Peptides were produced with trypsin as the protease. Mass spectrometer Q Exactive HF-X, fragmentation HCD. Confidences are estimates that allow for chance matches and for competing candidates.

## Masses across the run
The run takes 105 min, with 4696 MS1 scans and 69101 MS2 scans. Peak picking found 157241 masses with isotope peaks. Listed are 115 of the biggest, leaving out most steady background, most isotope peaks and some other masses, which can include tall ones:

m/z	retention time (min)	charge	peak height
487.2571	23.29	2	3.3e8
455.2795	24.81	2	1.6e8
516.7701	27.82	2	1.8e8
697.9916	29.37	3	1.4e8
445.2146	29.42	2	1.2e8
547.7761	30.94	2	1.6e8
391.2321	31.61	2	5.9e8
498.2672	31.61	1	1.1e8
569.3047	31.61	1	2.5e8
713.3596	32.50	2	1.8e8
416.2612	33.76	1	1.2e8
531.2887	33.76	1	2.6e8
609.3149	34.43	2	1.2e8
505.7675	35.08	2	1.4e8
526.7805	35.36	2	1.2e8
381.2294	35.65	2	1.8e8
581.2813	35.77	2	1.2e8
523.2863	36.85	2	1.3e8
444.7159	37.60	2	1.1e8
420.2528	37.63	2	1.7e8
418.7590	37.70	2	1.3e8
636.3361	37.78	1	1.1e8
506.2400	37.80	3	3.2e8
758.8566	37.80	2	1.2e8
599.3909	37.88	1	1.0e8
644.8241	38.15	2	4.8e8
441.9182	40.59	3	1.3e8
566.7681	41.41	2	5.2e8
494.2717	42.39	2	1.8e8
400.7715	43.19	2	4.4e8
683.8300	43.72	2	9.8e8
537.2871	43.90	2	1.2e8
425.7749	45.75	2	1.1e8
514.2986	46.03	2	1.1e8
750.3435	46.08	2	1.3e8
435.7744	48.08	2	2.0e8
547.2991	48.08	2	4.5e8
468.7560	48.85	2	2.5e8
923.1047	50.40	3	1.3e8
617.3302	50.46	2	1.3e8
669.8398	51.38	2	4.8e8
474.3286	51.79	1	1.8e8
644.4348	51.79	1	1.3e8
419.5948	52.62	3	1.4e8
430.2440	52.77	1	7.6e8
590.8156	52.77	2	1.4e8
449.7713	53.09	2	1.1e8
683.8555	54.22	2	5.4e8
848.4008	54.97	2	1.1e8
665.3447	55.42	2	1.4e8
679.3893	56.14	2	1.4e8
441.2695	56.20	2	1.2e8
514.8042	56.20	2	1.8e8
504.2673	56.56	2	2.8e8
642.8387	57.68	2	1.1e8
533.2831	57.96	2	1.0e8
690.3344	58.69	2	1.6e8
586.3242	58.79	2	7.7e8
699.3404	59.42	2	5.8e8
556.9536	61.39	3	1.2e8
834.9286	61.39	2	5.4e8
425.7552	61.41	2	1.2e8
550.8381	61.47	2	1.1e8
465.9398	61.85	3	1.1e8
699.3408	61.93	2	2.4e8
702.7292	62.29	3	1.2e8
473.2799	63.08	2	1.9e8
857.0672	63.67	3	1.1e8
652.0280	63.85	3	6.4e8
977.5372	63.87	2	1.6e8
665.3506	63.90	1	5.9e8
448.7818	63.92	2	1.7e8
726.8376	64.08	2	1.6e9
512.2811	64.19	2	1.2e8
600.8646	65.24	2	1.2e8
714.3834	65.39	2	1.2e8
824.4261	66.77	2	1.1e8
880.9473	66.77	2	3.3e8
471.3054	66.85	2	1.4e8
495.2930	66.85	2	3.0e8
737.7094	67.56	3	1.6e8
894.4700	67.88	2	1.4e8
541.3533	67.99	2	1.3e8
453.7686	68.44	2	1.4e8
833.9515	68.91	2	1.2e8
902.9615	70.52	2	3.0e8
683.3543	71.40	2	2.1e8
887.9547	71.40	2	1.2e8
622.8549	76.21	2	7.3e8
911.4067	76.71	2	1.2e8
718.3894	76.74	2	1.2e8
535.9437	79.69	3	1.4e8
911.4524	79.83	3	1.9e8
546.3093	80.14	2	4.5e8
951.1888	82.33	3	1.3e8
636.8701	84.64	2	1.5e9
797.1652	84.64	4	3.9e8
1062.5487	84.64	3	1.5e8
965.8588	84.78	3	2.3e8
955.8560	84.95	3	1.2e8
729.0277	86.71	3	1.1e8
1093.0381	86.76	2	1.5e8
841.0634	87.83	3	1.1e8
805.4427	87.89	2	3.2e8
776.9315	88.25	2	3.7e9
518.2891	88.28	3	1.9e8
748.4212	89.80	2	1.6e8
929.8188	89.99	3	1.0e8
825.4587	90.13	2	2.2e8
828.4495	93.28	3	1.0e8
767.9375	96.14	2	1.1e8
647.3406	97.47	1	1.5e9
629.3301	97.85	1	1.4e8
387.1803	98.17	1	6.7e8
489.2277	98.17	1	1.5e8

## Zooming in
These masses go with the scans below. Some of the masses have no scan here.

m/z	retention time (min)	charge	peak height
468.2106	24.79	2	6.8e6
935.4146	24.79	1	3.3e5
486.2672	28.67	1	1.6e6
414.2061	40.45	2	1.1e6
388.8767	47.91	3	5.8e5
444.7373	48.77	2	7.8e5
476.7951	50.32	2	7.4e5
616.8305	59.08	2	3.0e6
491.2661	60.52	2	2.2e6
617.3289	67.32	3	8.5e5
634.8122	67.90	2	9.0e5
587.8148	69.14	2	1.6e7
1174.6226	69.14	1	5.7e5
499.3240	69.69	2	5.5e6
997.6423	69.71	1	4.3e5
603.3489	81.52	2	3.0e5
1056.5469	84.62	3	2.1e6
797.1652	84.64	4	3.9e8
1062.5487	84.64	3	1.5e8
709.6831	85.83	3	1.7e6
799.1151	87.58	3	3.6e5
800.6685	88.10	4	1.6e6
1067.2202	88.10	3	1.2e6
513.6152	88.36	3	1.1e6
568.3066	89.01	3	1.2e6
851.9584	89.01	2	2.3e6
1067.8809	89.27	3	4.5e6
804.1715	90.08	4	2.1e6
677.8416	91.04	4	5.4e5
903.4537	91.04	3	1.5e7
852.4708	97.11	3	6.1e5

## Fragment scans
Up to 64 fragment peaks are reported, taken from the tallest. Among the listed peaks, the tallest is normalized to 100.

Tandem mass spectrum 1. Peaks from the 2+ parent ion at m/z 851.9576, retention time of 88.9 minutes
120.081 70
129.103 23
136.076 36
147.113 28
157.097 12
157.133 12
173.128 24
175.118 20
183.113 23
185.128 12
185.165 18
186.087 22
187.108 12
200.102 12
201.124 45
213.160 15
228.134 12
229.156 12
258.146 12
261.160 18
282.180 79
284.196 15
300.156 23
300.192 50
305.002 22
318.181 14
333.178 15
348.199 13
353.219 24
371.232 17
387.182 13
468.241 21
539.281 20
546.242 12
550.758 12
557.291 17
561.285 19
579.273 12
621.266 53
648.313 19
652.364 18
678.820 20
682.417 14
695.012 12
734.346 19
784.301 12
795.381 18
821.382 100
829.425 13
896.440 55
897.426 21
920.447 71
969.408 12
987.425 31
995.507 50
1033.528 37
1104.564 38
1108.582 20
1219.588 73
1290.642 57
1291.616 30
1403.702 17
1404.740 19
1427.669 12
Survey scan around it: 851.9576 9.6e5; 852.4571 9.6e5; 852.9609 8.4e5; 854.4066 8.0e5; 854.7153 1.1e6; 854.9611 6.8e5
Call: ISVLADALVSIC(+57.02)NAEK
Certainty: confident
Assignments: 147.113 (y(1)); 621.266 (y(5)); 734.346 (y(6)); 821.382 (y(7)); 920.447 (y(8)); 1033.528 (y(9)); 1104.564 (y(10)); 1219.588 (y(11)); 1290.642 (y(12)); 1403.702 (y(13)); 201.124 (b(2)); 300.192 (b(3)); 129.103 (y(1)-H2O); 258.146 (y(2)-H2O); 183.113 (b(2)-H2O); 282.180 (b(3)-H2O); 652.364 (b(7)-H2O); 173.128 (a(2)); 157.133 (int LA-CO); 185.128 (int LA); 185.165 (int VL-CO); 186.087 (int NA); 187.108 (int SV); 213.160 (int VL); 284.196 (int VLA); 300.156 (int LAD)

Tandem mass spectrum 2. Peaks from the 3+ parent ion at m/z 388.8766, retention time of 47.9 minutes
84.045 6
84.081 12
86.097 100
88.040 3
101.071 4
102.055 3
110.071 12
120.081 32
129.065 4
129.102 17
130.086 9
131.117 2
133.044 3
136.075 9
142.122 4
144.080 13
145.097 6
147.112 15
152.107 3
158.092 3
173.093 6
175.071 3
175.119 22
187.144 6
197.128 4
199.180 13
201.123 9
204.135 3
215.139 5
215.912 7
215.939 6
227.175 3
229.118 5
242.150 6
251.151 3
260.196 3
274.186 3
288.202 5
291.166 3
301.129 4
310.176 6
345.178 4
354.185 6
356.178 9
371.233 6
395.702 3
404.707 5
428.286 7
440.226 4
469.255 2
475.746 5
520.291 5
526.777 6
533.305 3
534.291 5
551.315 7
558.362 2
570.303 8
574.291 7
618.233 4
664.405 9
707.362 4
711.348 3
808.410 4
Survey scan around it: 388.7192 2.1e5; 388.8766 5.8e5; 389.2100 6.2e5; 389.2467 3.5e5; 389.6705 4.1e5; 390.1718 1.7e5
Call: LTAATHTFFR
Certainty: confident
Assignments: 175.119 (y(1)); 469.255 (y(3)); 570.303 (y(4)); 707.362 (y(5)); 354.185 (y(5)(2+)); 808.410 (y(6)); 404.707 (y(6)(2+)); 440.226 (y(7)(2+)); 475.746 (y(8)(2+)); 215.139 (b(2)); 158.092 (y(1)-NH3); 345.178 (y(5)-H2O(2+)); 395.702 (y(6)-H2O(2+)); 197.128 (b(2)-H2O); 187.144 (a(2)); 145.097 (int TA-CO); 173.093 (int TA); 86.097 (L/I immonium); 110.071 (H immonium); 120.081 (F immonium)

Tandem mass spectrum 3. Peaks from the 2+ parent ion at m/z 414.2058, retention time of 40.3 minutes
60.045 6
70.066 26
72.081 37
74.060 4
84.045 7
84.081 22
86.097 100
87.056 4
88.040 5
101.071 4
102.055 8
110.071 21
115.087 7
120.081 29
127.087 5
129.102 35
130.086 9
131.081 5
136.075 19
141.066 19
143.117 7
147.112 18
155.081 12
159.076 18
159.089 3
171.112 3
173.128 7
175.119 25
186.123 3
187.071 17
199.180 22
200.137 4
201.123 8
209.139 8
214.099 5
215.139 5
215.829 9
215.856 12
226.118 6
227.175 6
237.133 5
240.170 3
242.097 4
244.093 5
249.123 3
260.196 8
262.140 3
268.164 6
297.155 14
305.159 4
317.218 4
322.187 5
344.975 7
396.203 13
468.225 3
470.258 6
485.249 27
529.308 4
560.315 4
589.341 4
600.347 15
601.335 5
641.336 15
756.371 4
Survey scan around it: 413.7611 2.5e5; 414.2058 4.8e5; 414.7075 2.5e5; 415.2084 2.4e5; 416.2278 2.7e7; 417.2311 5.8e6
Call: ADGVYFR
Certainty: confident
Assignments: 175.119 (y(1)); 322.187 (y(2)); 485.249 (y(3)); 641.336 (y(5)); 756.371 (y(6)); 187.071 (b(2)); 244.093 (b(3)); 305.159 (y(2)-NH3); 468.225 (y(3)-NH3); 159.076 (a(2)); 72.081 (V immonium); 88.040 (D immonium); 120.081 (F immonium); 136.075 (Y immonium)

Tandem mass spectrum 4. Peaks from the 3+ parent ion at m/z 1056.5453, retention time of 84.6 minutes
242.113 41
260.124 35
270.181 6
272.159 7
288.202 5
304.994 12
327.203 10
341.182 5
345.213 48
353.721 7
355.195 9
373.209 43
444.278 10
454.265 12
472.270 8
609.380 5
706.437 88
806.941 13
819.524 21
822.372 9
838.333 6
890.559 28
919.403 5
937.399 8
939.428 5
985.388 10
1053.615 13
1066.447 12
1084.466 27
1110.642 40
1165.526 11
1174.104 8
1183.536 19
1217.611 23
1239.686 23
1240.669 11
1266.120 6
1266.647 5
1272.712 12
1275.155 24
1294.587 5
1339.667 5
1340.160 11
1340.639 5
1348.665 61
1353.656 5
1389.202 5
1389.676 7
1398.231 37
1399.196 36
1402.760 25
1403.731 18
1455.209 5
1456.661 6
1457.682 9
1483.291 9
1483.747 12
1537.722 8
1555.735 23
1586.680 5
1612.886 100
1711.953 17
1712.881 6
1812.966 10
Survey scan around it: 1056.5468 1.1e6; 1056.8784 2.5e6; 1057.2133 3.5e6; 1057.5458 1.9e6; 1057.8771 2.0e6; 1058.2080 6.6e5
Call: TTGIVFDSGD(-18.01)GVSHTVPIYEGYALPHAILR
Certainty: unlikely
Could also be: TTGIVFDSGDGVS(-18.01)HTVPIYEGYALPHAILR (unlikely); TTGIVFDS(-18.01)GDGVSHTVPIYEGYALPHAILR (unlikely); TTGIVFDSGDGVSHT(-18.01)VPIYEGYALPHAILR (unlikely)
Assignments (top candidate): 288.202 (y(2)); 609.380 (y(5)); 706.437 (y(6)); 353.721 (y(6)(2+)); 819.524 (y(7)); 890.559 (y(8)); 1053.615 (y(9)); 1110.642 (y(10)); 1239.686 (y(11)); 1402.760 (y(12)); 1612.886 (y(14)); 806.941 (y(14)(2+)); 1711.953 (y(15)); 1812.966 (y(16)); 1174.104 (y(22)(2+)); 1217.611 (y(23)(2+)); 1275.155 (y(24)(2+)); 1398.231 (y(26)(2+)); 1483.291 (y(28)(2+)); 260.124 (b(3)); 373.209 (b(4)); 472.270 (b(5)); 1456.661 (b(15)); 1555.735 (b(16)); 1348.665 (b(26)(2+)); 345.213 (y(6)-NH3(2+)); 1266.120 (y(24)-H2O(2+)); 1266.647 (y(24)-NH3(2+)); 1340.160 (y(25)-NH3(2+)); 1389.202 (y(26)-H2O(2+)); 1389.676 (y(26)-NH3(2+)); 242.113 (b(3)-H2O); 355.195 (b(4)-H2O); 454.265 (b(5)-H2O); 1537.722 (b(16)-H2O); 1339.667 (b(26)-H2O(2+)); 270.181 (int GIV); 272.159 (int TGI)

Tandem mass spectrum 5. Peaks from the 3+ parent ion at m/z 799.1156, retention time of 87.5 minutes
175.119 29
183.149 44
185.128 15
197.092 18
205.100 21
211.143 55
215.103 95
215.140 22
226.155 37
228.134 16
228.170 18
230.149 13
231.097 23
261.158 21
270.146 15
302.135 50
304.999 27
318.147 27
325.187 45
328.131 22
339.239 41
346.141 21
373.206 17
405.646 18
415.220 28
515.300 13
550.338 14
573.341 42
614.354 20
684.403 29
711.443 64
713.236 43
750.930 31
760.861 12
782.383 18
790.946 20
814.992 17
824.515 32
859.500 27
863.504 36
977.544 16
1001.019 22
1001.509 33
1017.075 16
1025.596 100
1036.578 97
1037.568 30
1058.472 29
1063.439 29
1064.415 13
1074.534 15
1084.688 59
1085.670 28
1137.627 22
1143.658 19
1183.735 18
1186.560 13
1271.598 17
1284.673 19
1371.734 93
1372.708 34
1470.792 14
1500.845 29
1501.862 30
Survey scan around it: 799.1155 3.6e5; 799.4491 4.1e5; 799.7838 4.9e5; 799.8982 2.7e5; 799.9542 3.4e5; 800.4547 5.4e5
Call: (+42.01)-ATMPLNPKPFLNGLTGKPVMVK
Certainty: probable
Assignments: 573.341 (y(5)); 859.500 (y(8)); 515.300 (y(10)(2+)); 1143.658 (y(11)); 1500.845 (y(14)); 750.930 (y(14)(2+)); 814.992 (y(15)(2+)); 863.504 (y(16)(2+)); 1025.596 (y(19)(2+)); 215.103 (b(2)); 346.141 (b(3)); 228.170 (y(2)-H2O); 684.403 (y(6)-NH3); 1017.075 (y(19)-NH3(2+)); 197.092 (b(2)-H2O); 328.131 (b(3)-H2O); 318.147 (a(3)); 325.187 (int PLN)

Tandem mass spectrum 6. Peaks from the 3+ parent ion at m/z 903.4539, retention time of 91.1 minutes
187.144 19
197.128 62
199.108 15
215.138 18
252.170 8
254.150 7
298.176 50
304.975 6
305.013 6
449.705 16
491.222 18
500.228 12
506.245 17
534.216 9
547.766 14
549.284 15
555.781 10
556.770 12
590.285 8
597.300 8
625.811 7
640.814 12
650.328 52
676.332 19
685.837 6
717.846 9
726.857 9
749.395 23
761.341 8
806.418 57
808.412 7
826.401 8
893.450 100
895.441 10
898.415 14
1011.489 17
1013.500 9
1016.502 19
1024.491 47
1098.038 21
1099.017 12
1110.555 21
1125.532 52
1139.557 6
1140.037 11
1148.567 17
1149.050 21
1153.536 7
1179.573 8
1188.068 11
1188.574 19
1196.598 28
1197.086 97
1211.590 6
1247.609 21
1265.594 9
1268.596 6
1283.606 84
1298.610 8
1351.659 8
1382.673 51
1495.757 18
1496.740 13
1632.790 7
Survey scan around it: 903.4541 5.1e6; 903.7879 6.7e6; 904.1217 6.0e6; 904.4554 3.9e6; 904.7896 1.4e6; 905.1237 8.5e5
Call: LTTPTYGDLNHLVSATMSGVTTC(+57.02)LR
Certainty: confident
Assignments: 549.284 (y(4)); 650.328 (y(5)); 749.395 (y(6)); 806.418 (y(7)); 893.450 (y(8)); 1024.491 (y(9)); 1125.532 (y(10)); 1283.606 (y(12)); 1382.673 (y(13)); 1495.757 (y(14)); 1632.790 (y(15)); 1016.502 (y(19)(2+)); 1098.038 (y(20)(2+)); 1148.567 (y(21)(2+)); 1197.086 (y(22)(2+)); 1247.609 (y(23)(2+)); 215.138 (b(2)); 590.285 (y(11)-NH3(2+)); 1265.594 (y(12)-H2O); 808.412 (y(15)-NH3(2+)); 1139.557 (y(21)-H2O(2+)); 1140.037 (y(21)-NH3(2+)); 1188.068 (y(22)-H2O(2+)); 1188.574 (y(22)-NH3(2+)); 197.128 (b(2)-H2O); 298.176 (b(3)-H2O); 187.144 (a(2)); 199.108 (int TP); 534.216 (int PTYGD)

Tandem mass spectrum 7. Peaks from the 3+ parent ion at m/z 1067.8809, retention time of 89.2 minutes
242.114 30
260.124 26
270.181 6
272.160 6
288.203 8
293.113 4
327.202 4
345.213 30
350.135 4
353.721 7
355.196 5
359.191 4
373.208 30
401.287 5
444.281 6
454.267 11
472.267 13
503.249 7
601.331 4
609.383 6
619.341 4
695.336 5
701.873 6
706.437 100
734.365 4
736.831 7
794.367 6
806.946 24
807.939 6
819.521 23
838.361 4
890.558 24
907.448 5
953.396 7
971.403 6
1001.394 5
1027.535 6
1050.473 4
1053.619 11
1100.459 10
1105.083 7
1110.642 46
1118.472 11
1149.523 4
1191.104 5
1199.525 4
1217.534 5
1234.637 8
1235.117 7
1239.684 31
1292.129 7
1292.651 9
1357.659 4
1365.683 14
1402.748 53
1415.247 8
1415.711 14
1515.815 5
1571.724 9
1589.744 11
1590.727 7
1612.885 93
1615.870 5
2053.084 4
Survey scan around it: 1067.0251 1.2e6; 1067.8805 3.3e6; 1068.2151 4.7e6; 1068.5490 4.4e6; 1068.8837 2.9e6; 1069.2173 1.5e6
Call: TTGIVFDSGDGVSH(+15.99)TVPIYEGYALPHAILR
Certainty: likely
Assignments: 288.203 (y(2)); 401.287 (y(3)); 609.383 (y(5)); 706.437 (y(6)); 353.721 (y(6)(2+)); 819.521 (y(7)); 890.558 (y(8)); 1053.619 (y(9)); 1110.642 (y(10)); 1239.684 (y(11)); 1402.748 (y(12)); 701.873 (y(12)(2+)); 1515.815 (y(13)); 1612.885 (y(14)); 806.946 (y(14)(2+)); 2053.084 (y(18)); 1105.083 (y(20)(2+)); 1191.104 (y(22)(2+)); 1234.637 (y(23)(2+)); 260.124 (b(3)); 373.208 (b(4)); 619.341 (b(6)); 734.365 (b(7)); 1050.473 (b(11)); 1589.744 (b(16)); 345.213 (y(6)-NH3(2+)); 242.114 (b(3)-H2O); 355.196 (b(4)-H2O); 454.267 (b(5)-H2O); 601.331 (b(6)-H2O); 736.831 (b(15)-H2O(2+)); 1571.724 (b(16)-H2O); 270.181 (int GIV); 272.160 (int TGI); 293.113 (int YE); 350.135 (int FDS); 503.249 (int PIYE)

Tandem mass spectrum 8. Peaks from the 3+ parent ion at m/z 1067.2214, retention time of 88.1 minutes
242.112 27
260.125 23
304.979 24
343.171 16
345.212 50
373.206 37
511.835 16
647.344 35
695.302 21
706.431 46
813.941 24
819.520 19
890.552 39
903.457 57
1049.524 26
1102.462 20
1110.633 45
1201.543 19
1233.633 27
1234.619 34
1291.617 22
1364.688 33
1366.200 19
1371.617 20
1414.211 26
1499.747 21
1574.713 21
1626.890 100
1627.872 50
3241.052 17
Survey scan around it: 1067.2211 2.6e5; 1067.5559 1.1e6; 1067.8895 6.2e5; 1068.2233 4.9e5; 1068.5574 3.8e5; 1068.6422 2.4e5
Call: TTGIVFDSGDGVSHTVPIYE(+14.02)GYALPHAILR
Certainty: unlikely
Assignments: 706.431 (y(6)); 819.520 (y(7)); 890.552 (y(8)); 1110.633 (y(10)); 1626.890 (y(14)); 813.941 (y(14)(2+)); 1233.633 (y(23)(2+)); 1364.688 (y(25)(2+)); 1414.211 (y(26)(2+)); 260.125 (b(3)); 373.206 (b(4)); 242.112 (b(3)-H2O); 345.212 (a(4))

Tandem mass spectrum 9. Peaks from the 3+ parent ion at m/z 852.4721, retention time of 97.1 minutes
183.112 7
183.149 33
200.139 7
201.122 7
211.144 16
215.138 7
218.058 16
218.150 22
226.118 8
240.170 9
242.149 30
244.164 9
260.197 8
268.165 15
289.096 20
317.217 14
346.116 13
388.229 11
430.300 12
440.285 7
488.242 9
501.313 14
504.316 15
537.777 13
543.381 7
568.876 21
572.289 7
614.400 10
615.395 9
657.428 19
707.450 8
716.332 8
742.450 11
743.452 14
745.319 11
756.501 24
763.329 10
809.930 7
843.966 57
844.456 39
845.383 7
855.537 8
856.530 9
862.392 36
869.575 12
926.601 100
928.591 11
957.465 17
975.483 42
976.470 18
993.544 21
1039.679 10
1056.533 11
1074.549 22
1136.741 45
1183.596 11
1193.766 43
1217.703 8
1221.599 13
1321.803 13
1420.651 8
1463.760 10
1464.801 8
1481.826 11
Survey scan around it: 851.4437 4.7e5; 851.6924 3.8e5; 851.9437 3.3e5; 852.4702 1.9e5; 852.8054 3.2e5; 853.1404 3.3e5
Call: AGITM(+15.99)GDTVLVC(+57.02)GAGPIGLVNLLVAK
Certainty: confident
Assignments: 218.150 (y(2)); 317.217 (y(3)); 430.300 (y(4)); 543.381 (y(5)); 657.428 (y(6)); 756.501 (y(7)); 869.575 (y(8)); 926.601 (y(9)); 1039.679 (y(10)); 1136.741 (y(11)); 568.876 (y(11)(2+)); 1193.766 (y(12)); 1321.803 (y(14)); 1481.826 (y(15)); 242.149 (b(3)); 763.329 (b(8)); 862.392 (b(9)); 975.483 (b(10)); 1074.549 (b(11)); 200.139 (y(2)-H2O); 201.122 (y(2)-NH3); 1464.801 (y(15)-NH3); 745.319 (b(8)-H2O); 957.465 (b(10)-H2O); 1056.533 (b(11)-H2O); 183.149 (int PI-CO); 211.144 (int PI); 215.138 (int IT); 218.058 (int C(+57.02)G); 226.118 (int AGP); 268.165 (int GPI); 289.096 (int C(+57.02)GA); 346.116 (int C(+57.02)GAG); 440.285 (int LVNL)

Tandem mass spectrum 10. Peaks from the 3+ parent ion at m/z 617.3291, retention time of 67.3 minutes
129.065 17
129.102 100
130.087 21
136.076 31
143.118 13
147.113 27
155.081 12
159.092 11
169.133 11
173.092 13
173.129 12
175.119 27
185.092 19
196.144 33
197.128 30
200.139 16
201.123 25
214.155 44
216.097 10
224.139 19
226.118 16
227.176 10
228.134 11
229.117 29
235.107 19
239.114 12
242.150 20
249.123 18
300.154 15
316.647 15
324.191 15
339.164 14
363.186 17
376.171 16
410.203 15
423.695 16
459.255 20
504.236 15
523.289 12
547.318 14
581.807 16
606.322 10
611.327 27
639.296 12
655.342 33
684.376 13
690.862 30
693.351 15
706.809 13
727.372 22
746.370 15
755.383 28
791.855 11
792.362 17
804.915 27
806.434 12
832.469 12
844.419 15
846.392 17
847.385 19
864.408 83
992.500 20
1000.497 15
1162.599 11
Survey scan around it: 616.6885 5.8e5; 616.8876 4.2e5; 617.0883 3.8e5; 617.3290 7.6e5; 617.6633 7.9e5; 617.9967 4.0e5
Call: QIVEAFGIKPQFETDK
Certainty: confident
Assignments: 147.113 (y(1)); 363.186 (y(3)); 639.296 (y(5)); 864.408 (y(7)); 992.500 (y(8)); 1162.599 (y(10)); 581.807 (y(10)(2+)); 655.342 (y(11)(2+)); 690.862 (y(12)(2+)); 755.383 (y(13)(2+)); 804.915 (y(14)(2+)); 242.150 (b(2)); 129.102 (y(1)-H2O); 130.087 (y(1)-NH3); 173.092 (y(3)-H2O(2+)); 846.392 (y(7)-H2O); 847.385 (y(7)-NH3); 746.370 (y(13)-H2O(2+)); 224.139 (b(2)-H2O); 324.191 (b(3)-NH3); 523.289 (b(5)-H2O); 727.372 (b(7)-H2O); 214.155 (a(2)); 611.327 (parent-H2O(3+)); 201.123 (int VE-CO); 226.118 (int PQ); 229.117 (int VE); 300.154 (int VEA)

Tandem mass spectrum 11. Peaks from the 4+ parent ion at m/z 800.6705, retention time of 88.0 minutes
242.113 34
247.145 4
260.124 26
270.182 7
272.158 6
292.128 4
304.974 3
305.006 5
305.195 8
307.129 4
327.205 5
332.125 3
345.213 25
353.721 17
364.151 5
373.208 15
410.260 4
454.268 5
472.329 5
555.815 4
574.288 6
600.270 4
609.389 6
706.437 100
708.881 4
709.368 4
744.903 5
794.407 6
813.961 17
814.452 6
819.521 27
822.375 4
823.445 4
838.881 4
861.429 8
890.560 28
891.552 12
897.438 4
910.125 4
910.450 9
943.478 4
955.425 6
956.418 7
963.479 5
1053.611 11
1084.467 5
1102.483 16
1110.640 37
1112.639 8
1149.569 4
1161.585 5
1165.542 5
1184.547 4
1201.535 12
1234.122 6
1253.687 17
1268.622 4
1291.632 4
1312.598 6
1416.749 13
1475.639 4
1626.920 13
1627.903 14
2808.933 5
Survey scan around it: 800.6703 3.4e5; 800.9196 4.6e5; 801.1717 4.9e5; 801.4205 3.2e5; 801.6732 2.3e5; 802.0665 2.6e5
Call: TTGIVFDSGDGVSHTVPIYE(+14.02)GYALPHAILR
Certainty: possible
Assignments: 472.329 (y(4)); 609.389 (y(5)); 305.195 (y(5)(2+)); 706.437 (y(6)); 353.721 (y(6)(2+)); 819.521 (y(7)); 410.260 (y(7)(2+)); 890.560 (y(8)); 1053.611 (y(9)); 1110.640 (y(10)); 555.815 (y(10)(2+)); 1253.687 (y(11)); 1416.749 (y(12)); 708.881 (y(12)(2+)); 1626.920 (y(14)); 813.961 (y(14)(2+)); 260.124 (b(3)); 373.208 (b(4)); 910.125 (b(26)(3+)); 345.213 (y(6)-NH3(2+)); 242.113 (b(3)-H2O); 454.268 (b(5)-H2O); 247.145 (int VF); 270.182 (int GIV); 272.158 (int TGI); 292.128 (int GYA); 307.129 (int YE(+14.02)); 364.151 (int YE(+14.02)G); 574.288 (int PIYE(+14.02)G)

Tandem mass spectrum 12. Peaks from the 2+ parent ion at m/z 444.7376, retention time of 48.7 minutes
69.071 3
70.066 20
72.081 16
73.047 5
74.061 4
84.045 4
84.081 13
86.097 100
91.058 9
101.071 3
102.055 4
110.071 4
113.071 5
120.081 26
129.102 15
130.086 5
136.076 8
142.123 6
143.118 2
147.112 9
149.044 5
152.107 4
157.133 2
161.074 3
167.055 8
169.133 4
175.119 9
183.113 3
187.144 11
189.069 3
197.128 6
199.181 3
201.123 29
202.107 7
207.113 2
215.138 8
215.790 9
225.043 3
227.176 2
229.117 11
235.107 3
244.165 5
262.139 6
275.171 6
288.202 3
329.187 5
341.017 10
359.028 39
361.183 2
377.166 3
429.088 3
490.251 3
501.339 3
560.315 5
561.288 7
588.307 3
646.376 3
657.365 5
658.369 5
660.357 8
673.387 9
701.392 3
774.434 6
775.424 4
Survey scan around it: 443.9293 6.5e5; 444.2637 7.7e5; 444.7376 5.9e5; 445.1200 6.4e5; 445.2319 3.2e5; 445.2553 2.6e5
Call: DLVALDDK
Certainty: probable
Assignments: 147.112 (y(1)); 262.139 (y(2)); 377.166 (y(3)); 490.251 (y(4)); 561.288 (y(5)); 660.357 (y(6)); 229.117 (b(2)); 129.102 (y(1)-H2O); 130.086 (y(1)-NH3); 201.123 (a(2)); 72.081 (V immonium); 84.081 (K-NH3 immonium); 86.097 (L/I immonium)

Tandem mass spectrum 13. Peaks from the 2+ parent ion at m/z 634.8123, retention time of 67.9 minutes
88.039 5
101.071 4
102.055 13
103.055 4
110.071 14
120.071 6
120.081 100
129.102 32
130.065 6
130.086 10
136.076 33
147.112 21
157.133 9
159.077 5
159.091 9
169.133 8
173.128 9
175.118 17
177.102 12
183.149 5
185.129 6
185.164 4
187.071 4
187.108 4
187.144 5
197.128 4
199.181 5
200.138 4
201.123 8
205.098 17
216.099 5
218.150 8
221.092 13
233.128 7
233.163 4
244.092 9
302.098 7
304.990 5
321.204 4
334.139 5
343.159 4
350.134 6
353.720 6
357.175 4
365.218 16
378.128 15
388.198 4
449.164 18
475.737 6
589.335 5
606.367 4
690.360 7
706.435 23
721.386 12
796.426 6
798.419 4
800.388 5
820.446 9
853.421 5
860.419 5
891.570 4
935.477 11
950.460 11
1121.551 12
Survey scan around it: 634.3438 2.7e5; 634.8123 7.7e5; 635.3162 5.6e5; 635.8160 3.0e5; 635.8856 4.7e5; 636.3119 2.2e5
Call: FADDVDQIFAK
Certainty: confident
Assignments: 147.112 (y(1)); 218.150 (y(2)); 365.218 (y(3)); 606.367 (y(5)); 721.386 (y(6)); 820.446 (y(7)); 935.477 (y(8)); 1121.551 (y(10)); 334.139 (b(3)); 449.164 (b(4)); 129.102 (y(1)-H2O); 130.086 (y(1)-NH3); 200.138 (y(2)-H2O); 201.123 (y(2)-NH3); 589.335 (y(5)-NH3); 302.098 (int ADD); 343.159 (int VDQ); 357.175 (int DQI); 88.039 (D immonium); 101.071 (Q immonium); 120.081 (F immonium)

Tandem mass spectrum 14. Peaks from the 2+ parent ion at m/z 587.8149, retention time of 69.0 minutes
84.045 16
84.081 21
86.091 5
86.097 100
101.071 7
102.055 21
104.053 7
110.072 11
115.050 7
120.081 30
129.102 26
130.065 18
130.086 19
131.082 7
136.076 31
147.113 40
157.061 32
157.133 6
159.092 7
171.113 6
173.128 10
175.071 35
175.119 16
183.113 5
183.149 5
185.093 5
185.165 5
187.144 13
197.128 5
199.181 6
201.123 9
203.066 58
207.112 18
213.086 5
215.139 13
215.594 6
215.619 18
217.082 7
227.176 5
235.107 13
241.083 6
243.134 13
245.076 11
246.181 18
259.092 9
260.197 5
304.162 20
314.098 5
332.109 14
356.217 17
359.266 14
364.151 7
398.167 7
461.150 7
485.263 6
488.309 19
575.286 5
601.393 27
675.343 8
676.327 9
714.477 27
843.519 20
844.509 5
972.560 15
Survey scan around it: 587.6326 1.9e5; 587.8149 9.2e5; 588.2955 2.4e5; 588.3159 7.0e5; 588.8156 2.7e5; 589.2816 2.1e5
Call: SDEELLEIVK
Certainty: confident
Assignments: 147.113 (y(1)); 246.181 (y(2)); 359.266 (y(3)); 488.309 (y(4)); 601.393 (y(5)); 714.477 (y(6)); 843.519 (y(7)); 972.560 (y(8)); 203.066 (b(2)); 332.109 (b(3)); 461.150 (b(4)); 129.102 (y(1)-H2O); 130.086 (y(1)-NH3); 314.098 (b(3)-H2O); 175.071 (a(2)); 199.181 (int LL-CO); 215.139 (int EL-CO); 217.082 (int DE-CO); 227.176 (int LL); 241.083 (int EE-H2O); 243.134 (int EL); 245.076 (int DE); 259.092 (int EE); 356.217 (int ELL); 485.263 (int EELL); 84.045 (E-H2O immonium); 84.081 (K-NH3 immonium); 86.097 (L/I immonium); 102.055 (E immonium)

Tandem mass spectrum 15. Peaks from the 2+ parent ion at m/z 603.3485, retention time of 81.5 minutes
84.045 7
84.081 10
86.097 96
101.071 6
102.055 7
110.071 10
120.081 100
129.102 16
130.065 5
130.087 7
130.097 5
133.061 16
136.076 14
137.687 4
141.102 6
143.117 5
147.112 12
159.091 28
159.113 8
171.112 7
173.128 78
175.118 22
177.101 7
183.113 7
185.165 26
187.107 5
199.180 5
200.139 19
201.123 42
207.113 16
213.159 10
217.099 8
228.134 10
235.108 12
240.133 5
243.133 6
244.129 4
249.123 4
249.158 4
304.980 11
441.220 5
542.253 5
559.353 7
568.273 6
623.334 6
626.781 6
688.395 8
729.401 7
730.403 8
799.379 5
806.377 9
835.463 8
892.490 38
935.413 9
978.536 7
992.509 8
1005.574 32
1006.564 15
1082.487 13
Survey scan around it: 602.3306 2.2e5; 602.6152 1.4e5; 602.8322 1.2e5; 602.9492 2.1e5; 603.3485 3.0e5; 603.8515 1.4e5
Call: TVLGFESLIAR
Certainty: probable
Assignments: 175.118 (y(1)); 559.353 (y(5)); 688.395 (y(6)); 835.463 (y(7)); 892.490 (y(8)); 1005.574 (y(9)); 201.123 (b(2)); 183.113 (b(2)-H2O); 173.128 (a(2)); 143.117 (int LG-CO); 171.112 (int LG); 185.165 (int VL-CO); 213.159 (int VL); 84.045 (E-H2O immonium); 86.097 (L/I immonium); 102.055 (E immonium); 120.081 (F immonium)

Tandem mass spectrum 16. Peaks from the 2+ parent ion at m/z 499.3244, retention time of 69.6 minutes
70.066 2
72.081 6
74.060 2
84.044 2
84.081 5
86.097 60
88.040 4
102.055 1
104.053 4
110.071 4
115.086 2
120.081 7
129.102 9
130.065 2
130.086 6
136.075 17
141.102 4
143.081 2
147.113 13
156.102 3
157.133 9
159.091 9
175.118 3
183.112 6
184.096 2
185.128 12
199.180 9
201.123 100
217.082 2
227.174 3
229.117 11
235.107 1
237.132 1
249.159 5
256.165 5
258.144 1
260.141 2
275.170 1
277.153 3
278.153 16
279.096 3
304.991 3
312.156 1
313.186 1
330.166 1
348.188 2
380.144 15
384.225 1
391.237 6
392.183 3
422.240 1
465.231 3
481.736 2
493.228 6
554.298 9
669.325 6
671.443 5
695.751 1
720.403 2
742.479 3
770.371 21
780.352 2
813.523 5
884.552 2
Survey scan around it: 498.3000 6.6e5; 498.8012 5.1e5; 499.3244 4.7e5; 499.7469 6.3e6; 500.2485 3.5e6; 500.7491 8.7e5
Call: LAAAGLAAIVK
Certainty: probable
Assignments: 147.113 (y(1)); 671.443 (y(7)); 742.479 (y(8)); 813.523 (y(9)); 884.552 (y(10)); 185.128 (b(2)); 256.165 (b(3)); 384.225 (b(5)); 129.102 (y(1)-H2O); 130.086 (y(1)-NH3); 157.133 (a(2)); 313.186 (int AAGL); 72.081 (V immonium); 84.081 (K-NH3 immonium); 86.097 (L/I immonium)

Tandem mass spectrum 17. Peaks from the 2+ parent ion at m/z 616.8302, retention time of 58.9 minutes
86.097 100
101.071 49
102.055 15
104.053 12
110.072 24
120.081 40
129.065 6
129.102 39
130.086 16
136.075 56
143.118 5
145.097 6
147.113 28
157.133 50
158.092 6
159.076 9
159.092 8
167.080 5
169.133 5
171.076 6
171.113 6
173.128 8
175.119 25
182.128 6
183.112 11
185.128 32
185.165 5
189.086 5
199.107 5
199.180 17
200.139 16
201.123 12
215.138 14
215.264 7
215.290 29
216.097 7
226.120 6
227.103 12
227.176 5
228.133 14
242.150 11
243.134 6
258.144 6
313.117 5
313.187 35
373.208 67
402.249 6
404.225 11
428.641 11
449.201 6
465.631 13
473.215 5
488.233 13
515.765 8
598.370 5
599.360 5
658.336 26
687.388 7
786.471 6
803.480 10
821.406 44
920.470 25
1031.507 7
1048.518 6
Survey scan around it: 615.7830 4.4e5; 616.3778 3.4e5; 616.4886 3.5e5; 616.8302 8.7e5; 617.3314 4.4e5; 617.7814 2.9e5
Call: ALQVYGLDPEK
Certainty: confident
Assignments: 147.113 (y(1)); 373.208 (y(3)); 488.233 (y(4)); 658.336 (y(6)); 821.406 (y(7)); 920.470 (y(8)); 1048.518 (y(9)); 185.128 (b(2)); 313.187 (b(3)); 129.102 (y(1)-H2O); 130.086 (y(1)-NH3); 258.144 (y(2)-H2O); 1031.507 (y(9)-NH3); 515.765 (y(9)-H2O(2+)); 157.133 (a(2)); 143.118 (int GL-CO); 171.113 (int GL); 199.107 (int PE-CO); 200.139 (int QV-CO); 227.103 (int PE); 228.133 (int QV); 242.150 (int LQ); 449.201 (int YGLD); 86.097 (L/I immonium); 101.071 (Q immonium); 102.055 (E immonium); 136.075 (Y immonium)

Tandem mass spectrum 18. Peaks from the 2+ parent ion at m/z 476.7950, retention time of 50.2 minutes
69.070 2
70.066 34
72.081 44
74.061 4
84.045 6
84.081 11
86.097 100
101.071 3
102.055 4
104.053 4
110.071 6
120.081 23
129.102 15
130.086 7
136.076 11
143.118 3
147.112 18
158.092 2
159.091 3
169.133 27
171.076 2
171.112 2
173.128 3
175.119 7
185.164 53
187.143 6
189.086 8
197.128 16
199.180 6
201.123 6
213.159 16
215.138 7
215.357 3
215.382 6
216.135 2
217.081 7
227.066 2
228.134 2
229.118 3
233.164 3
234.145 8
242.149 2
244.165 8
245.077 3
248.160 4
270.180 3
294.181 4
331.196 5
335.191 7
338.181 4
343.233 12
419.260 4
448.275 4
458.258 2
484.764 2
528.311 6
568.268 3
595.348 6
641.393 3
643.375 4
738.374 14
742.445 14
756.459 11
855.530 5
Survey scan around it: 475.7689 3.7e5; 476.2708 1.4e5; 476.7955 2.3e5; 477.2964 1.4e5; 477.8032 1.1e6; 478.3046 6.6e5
Call: PVLNVVSPK
Certainty: confident
Assignments: 147.112 (y(1)); 244.165 (y(2)); 331.196 (y(3)); 643.375 (y(6)); 756.459 (y(7)); 855.530 (y(8)); 197.128 (b(2)); 129.102 (y(1)-H2O); 130.086 (y(1)-NH3); 419.260 (y(8)-H2O(2+)); 169.133 (a(2)); 185.164 (int VL-CO); 213.159 (int VL); 228.134 (int LN); 70.066 (P immonium); 72.081 (V immonium); 84.081 (K-NH3 immonium); 86.097 (L/I immonium)

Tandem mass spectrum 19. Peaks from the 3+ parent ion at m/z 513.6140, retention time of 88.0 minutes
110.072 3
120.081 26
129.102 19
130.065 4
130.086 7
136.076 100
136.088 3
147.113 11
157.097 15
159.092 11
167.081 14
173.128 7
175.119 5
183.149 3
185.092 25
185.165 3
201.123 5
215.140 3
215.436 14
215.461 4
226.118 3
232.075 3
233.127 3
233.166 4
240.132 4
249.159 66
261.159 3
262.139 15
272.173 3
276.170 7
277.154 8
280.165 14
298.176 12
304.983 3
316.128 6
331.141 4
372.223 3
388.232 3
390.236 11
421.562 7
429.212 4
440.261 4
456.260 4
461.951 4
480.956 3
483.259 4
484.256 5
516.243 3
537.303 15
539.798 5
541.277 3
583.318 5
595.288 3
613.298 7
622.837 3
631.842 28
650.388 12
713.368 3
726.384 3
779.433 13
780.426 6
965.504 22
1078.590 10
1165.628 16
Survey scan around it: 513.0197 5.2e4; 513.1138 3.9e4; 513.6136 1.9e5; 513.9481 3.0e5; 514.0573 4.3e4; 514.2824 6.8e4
Call: IYPSLWELFKDK
Certainty: confident
Assignments: 147.113 (y(1)); 262.139 (y(2)); 390.236 (y(3)); 537.303 (y(4)); 650.388 (y(5)); 779.433 (y(6)); 965.504 (y(7)); 483.259 (y(7)(2+)); 1078.590 (y(8)); 539.798 (y(8)(2+)); 1165.628 (y(9)); 583.318 (y(9)(2+)); 631.842 (y(10)(2+)); 421.562 (y(10)(3+)); 713.368 (y(11)(2+)); 277.154 (b(2)); 129.102 (y(1)-H2O); 130.086 (y(1)-NH3); 372.223 (y(3)-H2O); 622.837 (y(10)-H2O(2+)); 249.159 (a(2)); 157.097 (int PS-CO); 167.081 (int PS-H2O); 173.128 (int SL-CO); 185.092 (int PS); 201.123 (int SL); 233.166 (int LF-CO); 261.159 (int LF); 276.170 (int FK); 280.165 (int PSL-H2O); 298.176 (int PSL); 316.128 (int WE); 429.212 (int LWE); 484.256 (int PSLW); 516.243 (int SLWE); 613.298 (int PSLWE); 726.384 (int PSLWEL); 120.081 (F immonium); 136.076 (Y immonium); 159.092 (W immonium)

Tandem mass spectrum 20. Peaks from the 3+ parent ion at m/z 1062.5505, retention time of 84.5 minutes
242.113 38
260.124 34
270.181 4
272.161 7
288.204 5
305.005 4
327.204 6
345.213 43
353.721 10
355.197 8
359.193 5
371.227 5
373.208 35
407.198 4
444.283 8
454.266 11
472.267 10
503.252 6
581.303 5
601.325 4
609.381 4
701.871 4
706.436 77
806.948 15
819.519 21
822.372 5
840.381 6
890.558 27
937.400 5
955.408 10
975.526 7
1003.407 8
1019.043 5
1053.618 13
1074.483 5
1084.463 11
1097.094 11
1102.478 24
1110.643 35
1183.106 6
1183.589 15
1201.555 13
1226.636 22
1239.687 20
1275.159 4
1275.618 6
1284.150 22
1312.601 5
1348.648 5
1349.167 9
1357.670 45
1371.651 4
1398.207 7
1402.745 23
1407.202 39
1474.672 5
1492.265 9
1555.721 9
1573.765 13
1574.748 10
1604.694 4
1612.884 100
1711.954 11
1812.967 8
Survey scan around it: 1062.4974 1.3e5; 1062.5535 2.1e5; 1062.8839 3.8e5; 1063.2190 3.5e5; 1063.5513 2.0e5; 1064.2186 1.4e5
Call: TTGIVFDSGDGVSHTVPIYEGYALPHAILR
Certainty: confident
Assignments: 288.204 (y(2)); 609.381 (y(5)); 706.436 (y(6)); 353.721 (y(6)(2+)); 819.519 (y(7)); 890.558 (y(8)); 1053.618 (y(9)); 1110.643 (y(10)); 1239.687 (y(11)); 1402.745 (y(12)); 701.871 (y(12)(2+)); 1612.884 (y(14)); 806.948 (y(14)(2+)); 1711.954 (y(15)); 975.526 (y(17)(2+)); 1019.043 (y(18)(2+)); 1097.094 (y(20)(2+)); 1183.106 (y(22)(2+)); 1226.636 (y(23)(2+)); 1284.150 (y(24)(2+)); 1407.202 (y(26)(2+)); 1492.265 (y(28)(2+)); 260.124 (b(3)); 373.208 (b(4)); 1474.672 (b(15)); 1573.765 (b(16)); 1357.670 (b(26)(2+)); 345.213 (y(6)-NH3(2+)); 1275.159 (y(24)-H2O(2+)); 1275.618 (y(24)-NH3(2+)); 1349.167 (y(25)-NH3(2+)); 1398.207 (y(26)-H2O(2+)); 242.113 (b(3)-H2O); 355.197 (b(4)-H2O); 454.266 (b(5)-H2O); 1555.721 (b(16)-H2O); 1348.648 (b(26)-H2O(2+)); 270.181 (int GIV); 272.161 (int TGI); 371.227 (int TGIV); 503.252 (int PIYE)

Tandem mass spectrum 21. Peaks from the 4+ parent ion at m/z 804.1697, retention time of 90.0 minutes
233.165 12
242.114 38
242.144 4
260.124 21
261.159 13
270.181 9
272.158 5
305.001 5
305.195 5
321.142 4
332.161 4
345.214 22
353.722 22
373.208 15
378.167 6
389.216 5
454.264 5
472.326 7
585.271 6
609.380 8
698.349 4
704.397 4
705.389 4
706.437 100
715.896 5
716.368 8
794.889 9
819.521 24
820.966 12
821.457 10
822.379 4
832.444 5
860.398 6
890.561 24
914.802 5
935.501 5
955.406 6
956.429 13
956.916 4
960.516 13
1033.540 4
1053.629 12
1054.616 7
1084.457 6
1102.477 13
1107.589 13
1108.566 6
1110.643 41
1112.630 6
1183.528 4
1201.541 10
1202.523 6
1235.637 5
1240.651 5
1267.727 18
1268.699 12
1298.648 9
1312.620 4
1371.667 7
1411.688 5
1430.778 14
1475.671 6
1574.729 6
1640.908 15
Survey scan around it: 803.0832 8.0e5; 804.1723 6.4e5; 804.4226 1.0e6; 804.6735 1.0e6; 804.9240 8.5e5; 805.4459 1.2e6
Call: no reliable match

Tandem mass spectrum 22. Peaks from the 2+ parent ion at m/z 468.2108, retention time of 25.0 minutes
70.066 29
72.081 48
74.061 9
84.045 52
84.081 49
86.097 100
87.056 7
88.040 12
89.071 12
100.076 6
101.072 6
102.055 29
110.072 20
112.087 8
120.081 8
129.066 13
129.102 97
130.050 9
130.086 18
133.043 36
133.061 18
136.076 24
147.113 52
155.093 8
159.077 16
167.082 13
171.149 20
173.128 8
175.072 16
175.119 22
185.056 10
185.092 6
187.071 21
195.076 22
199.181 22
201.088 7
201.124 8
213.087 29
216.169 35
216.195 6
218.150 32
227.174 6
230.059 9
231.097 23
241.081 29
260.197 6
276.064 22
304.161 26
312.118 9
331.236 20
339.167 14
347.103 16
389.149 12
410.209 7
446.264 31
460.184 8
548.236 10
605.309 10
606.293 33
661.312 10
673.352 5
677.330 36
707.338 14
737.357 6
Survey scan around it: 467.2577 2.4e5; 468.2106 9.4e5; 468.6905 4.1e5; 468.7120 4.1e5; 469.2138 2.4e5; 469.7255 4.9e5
Call: EEAC(+57.02)DLAK
Certainty: confident
Assignments: 147.113 (y(1)); 218.150 (y(2)); 331.236 (y(3)); 446.264 (y(4)); 606.293 (y(5)); 677.330 (y(6)); 339.167 (y(6)(2+)); 129.102 (y(1)-H2O); 130.086 (y(1)-NH3); 201.124 (y(2)-NH3); 241.081 (b(2)-H2O); 312.118 (b(3)-H2O); 102.055 (a(1)); 231.097 (a(2)); 347.103 (int AC(+57.02)D); 389.149 (int C(+57.02)DL); 460.184 (int AC(+57.02)DL); 84.045 (E-H2O immonium); 84.081 (K-NH3 immonium); 86.097 (L/I immonium); 88.040 (D immonium); 133.043 (C(cam) immonium)

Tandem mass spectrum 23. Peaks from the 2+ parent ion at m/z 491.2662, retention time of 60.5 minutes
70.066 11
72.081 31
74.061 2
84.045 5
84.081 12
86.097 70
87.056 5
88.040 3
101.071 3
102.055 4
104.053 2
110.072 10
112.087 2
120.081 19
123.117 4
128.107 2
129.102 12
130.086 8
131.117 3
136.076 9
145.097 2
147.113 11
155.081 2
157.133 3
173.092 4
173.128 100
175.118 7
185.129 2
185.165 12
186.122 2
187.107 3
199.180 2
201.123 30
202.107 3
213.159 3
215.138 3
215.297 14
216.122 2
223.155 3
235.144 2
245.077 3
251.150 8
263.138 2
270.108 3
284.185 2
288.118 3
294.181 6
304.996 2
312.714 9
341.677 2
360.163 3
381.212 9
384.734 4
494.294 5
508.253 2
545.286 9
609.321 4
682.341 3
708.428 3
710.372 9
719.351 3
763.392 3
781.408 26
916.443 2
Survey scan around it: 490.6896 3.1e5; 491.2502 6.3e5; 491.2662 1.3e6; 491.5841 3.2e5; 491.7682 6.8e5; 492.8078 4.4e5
Call: SLATDLSFK
Certainty: confident
Assignments: 147.113 (y(1)); 294.181 (y(2)); 381.212 (y(3)); 494.294 (y(4)); 609.321 (y(5)); 710.372 (y(6)); 781.408 (y(7)); 201.123 (b(2)); 129.102 (y(1)-H2O); 130.086 (y(1)-NH3); 763.392 (y(7)-H2O); 173.128 (a(2)); 145.097 (int AT-CO); 155.081 (int AT-H2O); 157.133 (int LA-CO); 173.092 (int AT); 185.129 (int LA); 270.108 (int ATD-H2O); 288.118 (int ATD); 74.061 (T immonium); 84.081 (K-NH3 immonium); 86.097 (L/I immonium); 88.040 (D immonium); 120.081 (F immonium)

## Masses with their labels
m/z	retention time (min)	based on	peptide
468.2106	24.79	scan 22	EEAC(+57.02)DLAK
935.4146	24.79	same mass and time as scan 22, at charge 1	EEAC(+57.02)DLAK
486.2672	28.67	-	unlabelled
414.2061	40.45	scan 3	ADGVYFR
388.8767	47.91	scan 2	LTAATHTFFR
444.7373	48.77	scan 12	DLVALDDK
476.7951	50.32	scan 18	PVLNVVSPK
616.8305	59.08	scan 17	ALQVYGLDPEK
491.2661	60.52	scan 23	SLATDLSFK
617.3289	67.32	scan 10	QIVEAFGIKPQFETDK
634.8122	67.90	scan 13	FADDVDQIFAK
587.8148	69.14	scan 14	SDEELLEIVK
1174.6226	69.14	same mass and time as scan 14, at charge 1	SDEELLEIVK
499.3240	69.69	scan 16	LAAAGLAAIVK
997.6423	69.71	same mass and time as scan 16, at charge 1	LAAAGLAAIVK
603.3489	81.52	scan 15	TVLGFESLIAR
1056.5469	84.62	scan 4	TTGIVFDSGD(-18.01)GVSHTVPIYEGYALPHAILR (site uncertain)
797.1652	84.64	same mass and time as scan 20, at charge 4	TTGIVFDSGDGVSHTVPIYEGYALPHAILR
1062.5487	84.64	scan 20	TTGIVFDSGDGVSHTVPIYEGYALPHAILR
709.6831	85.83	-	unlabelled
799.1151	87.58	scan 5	(+42.01)-ATMPLNPKPFLNGLTGKPVMVK
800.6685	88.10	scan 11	TTGIVFDSGDGVSHTVPIYE(+14.02)GYALPHAILR (only a guess)
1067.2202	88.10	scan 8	TTGIVFDSGDGVSHTVPIYE(+14.02)GYALPHAILR (only a guess)
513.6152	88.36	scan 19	IYPSLWELFKDK
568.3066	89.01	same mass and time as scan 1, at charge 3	ISVLADALVSIC(+57.02)NAEK
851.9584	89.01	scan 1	ISVLADALVSIC(+57.02)NAEK
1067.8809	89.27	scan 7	TTGIVFDSGDGVSH(+15.99)TVPIYEGYALPHAILR (uncertain)
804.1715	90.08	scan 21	unlabelled
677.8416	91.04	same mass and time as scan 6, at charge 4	LTTPTYGDLNHLVSATMSGVTTC(+57.02)LR
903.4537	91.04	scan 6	LTTPTYGDLNHLVSATMSGVTTC(+57.02)LR
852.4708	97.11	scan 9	AGITM(+15.99)GDTVLVC(+57.02)GAGPIGLVNLLVAK